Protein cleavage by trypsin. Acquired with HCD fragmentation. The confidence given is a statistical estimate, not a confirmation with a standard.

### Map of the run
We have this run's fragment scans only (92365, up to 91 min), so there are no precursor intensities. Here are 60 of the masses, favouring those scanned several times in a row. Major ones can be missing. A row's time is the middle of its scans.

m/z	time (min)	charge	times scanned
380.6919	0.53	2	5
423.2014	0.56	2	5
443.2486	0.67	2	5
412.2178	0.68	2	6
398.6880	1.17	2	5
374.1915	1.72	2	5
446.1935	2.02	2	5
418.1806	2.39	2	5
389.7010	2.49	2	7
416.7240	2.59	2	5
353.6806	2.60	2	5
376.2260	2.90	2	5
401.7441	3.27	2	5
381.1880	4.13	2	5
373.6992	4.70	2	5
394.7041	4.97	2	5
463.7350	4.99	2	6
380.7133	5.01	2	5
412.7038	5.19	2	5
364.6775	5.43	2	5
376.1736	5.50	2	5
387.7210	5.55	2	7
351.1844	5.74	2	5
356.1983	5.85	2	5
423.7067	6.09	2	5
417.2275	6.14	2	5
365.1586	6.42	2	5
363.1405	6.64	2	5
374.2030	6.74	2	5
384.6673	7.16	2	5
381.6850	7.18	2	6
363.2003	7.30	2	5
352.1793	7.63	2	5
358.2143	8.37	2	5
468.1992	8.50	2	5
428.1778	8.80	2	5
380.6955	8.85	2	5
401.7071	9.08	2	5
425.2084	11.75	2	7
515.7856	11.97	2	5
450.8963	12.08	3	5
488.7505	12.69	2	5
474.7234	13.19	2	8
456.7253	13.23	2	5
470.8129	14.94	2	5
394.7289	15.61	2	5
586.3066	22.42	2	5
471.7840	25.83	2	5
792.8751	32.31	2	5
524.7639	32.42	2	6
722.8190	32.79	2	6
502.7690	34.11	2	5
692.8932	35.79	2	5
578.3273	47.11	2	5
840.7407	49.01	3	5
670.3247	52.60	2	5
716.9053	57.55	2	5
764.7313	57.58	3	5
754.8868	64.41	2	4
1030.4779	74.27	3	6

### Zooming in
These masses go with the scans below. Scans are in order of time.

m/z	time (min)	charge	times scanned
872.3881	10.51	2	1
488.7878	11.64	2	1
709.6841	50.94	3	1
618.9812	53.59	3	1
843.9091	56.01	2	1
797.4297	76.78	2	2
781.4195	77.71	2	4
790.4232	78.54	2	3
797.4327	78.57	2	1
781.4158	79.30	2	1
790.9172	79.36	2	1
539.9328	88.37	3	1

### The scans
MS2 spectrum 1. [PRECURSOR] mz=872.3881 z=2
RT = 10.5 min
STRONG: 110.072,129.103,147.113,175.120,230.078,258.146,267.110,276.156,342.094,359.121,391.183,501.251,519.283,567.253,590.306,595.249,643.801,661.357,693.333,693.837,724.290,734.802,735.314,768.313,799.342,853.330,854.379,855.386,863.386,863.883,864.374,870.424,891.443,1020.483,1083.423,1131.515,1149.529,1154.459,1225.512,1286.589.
Best hit: DNEVHEETEAAKDEK
ID confidence: very strong
Assigned peaks:
ion	m/z
y1	147.113
y2	276.156
y3	391.183
y4	519.283
y5	590.306
y6	661.357
y8	891.443
y9	1020.483
y10	1149.529
y11	1286.589
y11 2+	643.801
y12 2+	693.333
b2	230.078
b3	359.121
b5	595.249
b6	724.290
b7	853.330
b9	1083.423
b10	1154.459
b11	1225.512
b14 2+	799.342
y1-H2O	129.103
y2-H2O	258.146
y10-H2O	1131.515
b3-NH3	342.094
a5	567.253
precursor-H2O 2+	863.386
precursor-NH3 2+	863.883
int. HE	267.110
imm H	110.072
y12 2+ 13C	693.837

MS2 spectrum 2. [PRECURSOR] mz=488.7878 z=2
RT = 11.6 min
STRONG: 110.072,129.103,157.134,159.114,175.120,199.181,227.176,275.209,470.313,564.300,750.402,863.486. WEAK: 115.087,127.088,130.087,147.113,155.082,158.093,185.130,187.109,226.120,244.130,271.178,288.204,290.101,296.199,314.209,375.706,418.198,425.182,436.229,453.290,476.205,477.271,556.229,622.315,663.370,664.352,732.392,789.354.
Best hit: LISVSSDKK
ID confidence: very strong
Assigned peaks:
ion	m/z
y1	147.113
y2	275.209
y4	477.271
y5	564.300
y6	663.370
y7	750.402
y7 2+	375.706
y8	863.486
b2	227.176
b3	314.209
y1-H2O	129.103
y1-NH3	130.087
y7-H2O	732.392
b3-H2O	296.199
a2	199.181
int. SV-CO	159.114
int. SV	187.109
int. DK	244.130
int. SSD	290.101
int. SSDK	418.198

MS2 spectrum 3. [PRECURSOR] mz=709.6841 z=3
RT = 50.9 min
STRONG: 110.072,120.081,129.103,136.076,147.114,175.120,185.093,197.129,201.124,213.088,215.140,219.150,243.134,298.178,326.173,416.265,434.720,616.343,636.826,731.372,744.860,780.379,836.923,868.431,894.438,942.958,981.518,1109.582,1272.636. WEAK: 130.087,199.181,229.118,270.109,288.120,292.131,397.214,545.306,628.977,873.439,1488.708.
Best hit: ELPDIASEYQIHDAEGIAR
ID confidence: very strong
Assigned peaks:
ion	m/z
y1	175.120
y4	416.265
y5	545.306
y6	616.343
y7	731.372
y8	868.431
y8 2+	434.720
y9	981.518
y10	1109.582
y11	1272.636
y11 2+	636.826
y13	1488.708
y13 2+	744.860
y14 2+	780.379
y15 2+	836.923
y16 2+	894.438
y17 2+	942.958
y17 3+	628.977
b2	243.134
a2	215.140
int. PD-CO	185.093
int. DI-CO	201.124
int. PD	213.088
int. DI	229.118
int. ASE-H2O	270.109
int. ASE	288.120
int. YQ	292.131
int. LPD	326.173
imm H	110.072
imm Y	136.076

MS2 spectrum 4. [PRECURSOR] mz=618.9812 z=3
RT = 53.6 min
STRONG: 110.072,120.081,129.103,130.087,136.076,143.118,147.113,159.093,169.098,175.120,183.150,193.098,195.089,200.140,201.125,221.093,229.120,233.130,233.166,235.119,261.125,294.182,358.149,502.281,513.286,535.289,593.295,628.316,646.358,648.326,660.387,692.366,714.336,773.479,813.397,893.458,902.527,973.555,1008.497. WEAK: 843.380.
Best hit: GYLTFEHITWAPYQK via the M+1 peak
ID confidence: moderate
Assigned peaks:
ion	m/z
y1	147.113
y4	535.289
y7	893.458
b2	221.093
y1-H2O	129.103
y1-NH3	130.087
y10-NH3 2+	628.316
a2	193.098
int. AP	169.098
int. PY-CO	233.130
int. PY	261.125
imm H	110.072
imm F	120.081
imm Y	136.076
imm W	159.093

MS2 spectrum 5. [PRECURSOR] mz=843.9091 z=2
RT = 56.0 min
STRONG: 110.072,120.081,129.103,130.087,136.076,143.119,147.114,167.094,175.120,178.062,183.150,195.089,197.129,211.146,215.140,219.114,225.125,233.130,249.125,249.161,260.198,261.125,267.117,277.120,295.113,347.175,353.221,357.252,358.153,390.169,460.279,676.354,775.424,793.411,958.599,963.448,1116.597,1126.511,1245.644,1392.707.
Best hit: YMFENNLVSEAELK
ID confidence: very strong
Assigned peaks:
ion	m/z
y1	147.114
y2	260.198
y4	460.279
y6	676.354
y7	775.424
y10	1116.597
y11	1245.644
y12	1392.707
b2	295.113
y1-H2O	129.103
y1-NH3	130.087
a2	267.117
imm F	120.081
imm Y	136.076

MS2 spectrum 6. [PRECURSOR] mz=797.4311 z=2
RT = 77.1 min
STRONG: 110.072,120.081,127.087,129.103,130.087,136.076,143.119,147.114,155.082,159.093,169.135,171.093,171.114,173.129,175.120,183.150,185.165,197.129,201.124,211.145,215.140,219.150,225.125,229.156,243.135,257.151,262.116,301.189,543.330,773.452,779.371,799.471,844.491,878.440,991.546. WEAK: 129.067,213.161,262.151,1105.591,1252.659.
Best hit: no peptide assigned

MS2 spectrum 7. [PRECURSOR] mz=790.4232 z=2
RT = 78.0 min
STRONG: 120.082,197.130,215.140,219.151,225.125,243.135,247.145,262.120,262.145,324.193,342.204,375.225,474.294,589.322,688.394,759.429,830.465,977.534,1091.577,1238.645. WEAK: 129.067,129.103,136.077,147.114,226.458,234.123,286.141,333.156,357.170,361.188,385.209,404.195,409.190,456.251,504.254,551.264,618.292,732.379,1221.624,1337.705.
Best hit: EIVFNFAAVDVLDK
ID confidence: very strong
Assigned peaks:
ion	m/z
y1	147.114
y3	375.225
y4	474.294
y5	589.322
y6	688.394
y7	759.429
y8	830.465
y9	977.534
y10	1091.577
y11	1238.645
y12	1337.705
b2	243.135
b3	342.204
y1-H2O	129.103
y11-NH3	1221.624
b2-H2O	225.125
b3-H2O	324.193
b6-H2O	732.379
a2	215.140
int. VF-CO	219.151
int. FN-CO	234.123
int. VF	247.145
int. FN	262.120
int. AVD	286.141
int. NFA	333.156
int. VFN	361.188
int. AVDV	385.209
int. NFAA	404.195
int. FNF	409.190
imm F	120.082

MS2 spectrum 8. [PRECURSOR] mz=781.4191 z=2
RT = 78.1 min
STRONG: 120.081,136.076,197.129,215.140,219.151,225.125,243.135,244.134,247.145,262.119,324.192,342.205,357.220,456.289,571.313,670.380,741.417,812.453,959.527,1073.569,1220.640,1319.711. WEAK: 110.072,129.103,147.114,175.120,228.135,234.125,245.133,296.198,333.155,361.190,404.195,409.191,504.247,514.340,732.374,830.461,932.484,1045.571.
Against scan 7, this peptide measures about 18.01 Da lighter. Recurring here: that scan's b2, b3 and y1. Moved by the same mass: scan 7's y3 to 357.220, y4 to 456.289, y5 to 571.313, y6 to 670.380, y7 to 741.417.
Best hit: EIVFNFAAVDVLD[Dehydrated]K
ID confidence: strong
Assigned peaks:
ion	m/z
y1	147.114
y2	244.134
y3	357.220
y4	456.289
y5	571.313
y6	670.380
y7	741.417
y8	812.453
y9	959.527
y10	1073.569
y11	1220.640
y12	1319.711
b2	243.135
b3	342.205
y1-H2O	129.103
b2-H2O	225.125
b3-H2O	324.192
b6-H2O	732.374
a2	215.140
int. VF-CO	219.151
int. FN-CO	234.125
int. VF	247.145
int. FN	262.119
int. NFA	333.155
int. VFN	361.190
int. NFAA	404.195
int. FNF	409.191
imm F	120.081

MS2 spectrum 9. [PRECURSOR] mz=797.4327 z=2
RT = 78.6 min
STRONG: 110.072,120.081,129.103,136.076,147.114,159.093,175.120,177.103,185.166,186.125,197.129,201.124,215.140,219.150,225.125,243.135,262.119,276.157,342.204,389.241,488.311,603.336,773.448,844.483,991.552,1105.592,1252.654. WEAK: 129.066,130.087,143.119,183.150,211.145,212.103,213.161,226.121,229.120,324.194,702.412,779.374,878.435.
Best hit: no reliable match

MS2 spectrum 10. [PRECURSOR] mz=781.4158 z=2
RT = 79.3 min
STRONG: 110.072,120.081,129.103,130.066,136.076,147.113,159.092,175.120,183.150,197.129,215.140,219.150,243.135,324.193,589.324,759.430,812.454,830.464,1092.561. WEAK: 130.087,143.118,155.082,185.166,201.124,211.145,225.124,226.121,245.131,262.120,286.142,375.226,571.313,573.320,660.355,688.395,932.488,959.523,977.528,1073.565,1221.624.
Best hit: no peptide assigned

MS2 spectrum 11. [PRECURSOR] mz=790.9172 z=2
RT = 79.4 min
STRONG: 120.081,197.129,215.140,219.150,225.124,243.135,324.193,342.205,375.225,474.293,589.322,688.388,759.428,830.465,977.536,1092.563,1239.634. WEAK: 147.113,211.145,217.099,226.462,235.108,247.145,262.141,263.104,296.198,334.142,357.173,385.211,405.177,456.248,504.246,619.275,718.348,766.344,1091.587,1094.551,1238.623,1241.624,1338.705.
Compared with scan 7, the neutral mass is about 0.99 Da heavier. Shared peaks include that scan's y1, y3, y4, y5, y6, y7, y8 and y9. Moved by the same mass: that scan's y10 to 1092.563, y11 to 1239.634, y12 to 1338.705.
Best hit: EIVFN[Deamidated]FAAVDVLDK
ID confidence: very strong
Assigned peaks:
ion	m/z
y1	147.113
y2	262.141
y3	375.225
y4	474.293
y5	589.322
y6	688.388
y7	759.428
y8	830.465
y9	977.536
y10	1092.563
y11	1239.634
y12	1338.705
b2	243.135
b3	342.205
b2-H2O	225.124
b3-H2O	324.193
a2	215.140
int. VF-CO	219.150
int. FN[Deamidated]-CO	235.108
int. VF	247.145
int. FN[Deamidated]	263.104
int. N[Deamidated]FA	334.142
int. AVDV	385.211
int. N[Deamidated]FAA	405.177
imm F	120.081

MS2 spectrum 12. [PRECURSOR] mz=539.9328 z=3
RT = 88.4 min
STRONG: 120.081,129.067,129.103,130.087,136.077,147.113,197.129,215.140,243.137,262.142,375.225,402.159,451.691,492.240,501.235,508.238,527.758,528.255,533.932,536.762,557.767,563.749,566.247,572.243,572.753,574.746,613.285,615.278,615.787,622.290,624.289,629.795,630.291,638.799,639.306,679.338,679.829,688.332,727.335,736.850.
Best hit: EIVFNFAAVDVLDK with a calcium ion in place of two protons (+37.947 Da) (unlocalised)
ID confidence: weak
Assigned peaks:
ion	m/z
y1	147.113
y2	262.142
y3	375.225
y9 2+	508.238
y11 2+	638.799
y12 2+	688.332
b2	243.137
y1-H2O	129.103
y1-NH3	130.087
y11-H2O 2+	629.795
y11-NH3 2+	630.291
y12-H2O 2+	679.338
y12-NH3 2+	679.829
a2	215.140
precursor-H2O 3+	533.932
imm F	120.081
y11 2+ 13C	639.306

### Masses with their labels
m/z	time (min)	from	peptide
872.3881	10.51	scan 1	DNEVHEETEAAKDEK
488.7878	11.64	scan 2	LISVSSDKK
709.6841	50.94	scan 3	ELPDIASEYQIHDAEGIAR
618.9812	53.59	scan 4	GYLTFEHITWAPYQK via the M+1 peak (uncertain)
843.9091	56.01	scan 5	YMFENNLVSEAELK
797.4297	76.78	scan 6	not assigned
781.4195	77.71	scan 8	EIVFNFAAVDVLD[Dehydrated]K
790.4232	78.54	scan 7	EIVFNFAAVDVLDK
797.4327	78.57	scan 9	not assigned
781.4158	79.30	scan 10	not assigned
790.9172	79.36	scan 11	EIVFN[Deamidated]FAAVDVLDK
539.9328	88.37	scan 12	EIVFNFAAVDVLDK with a calcium ion in place of two protons (+37.947 Da); the site is not settled (only a guess)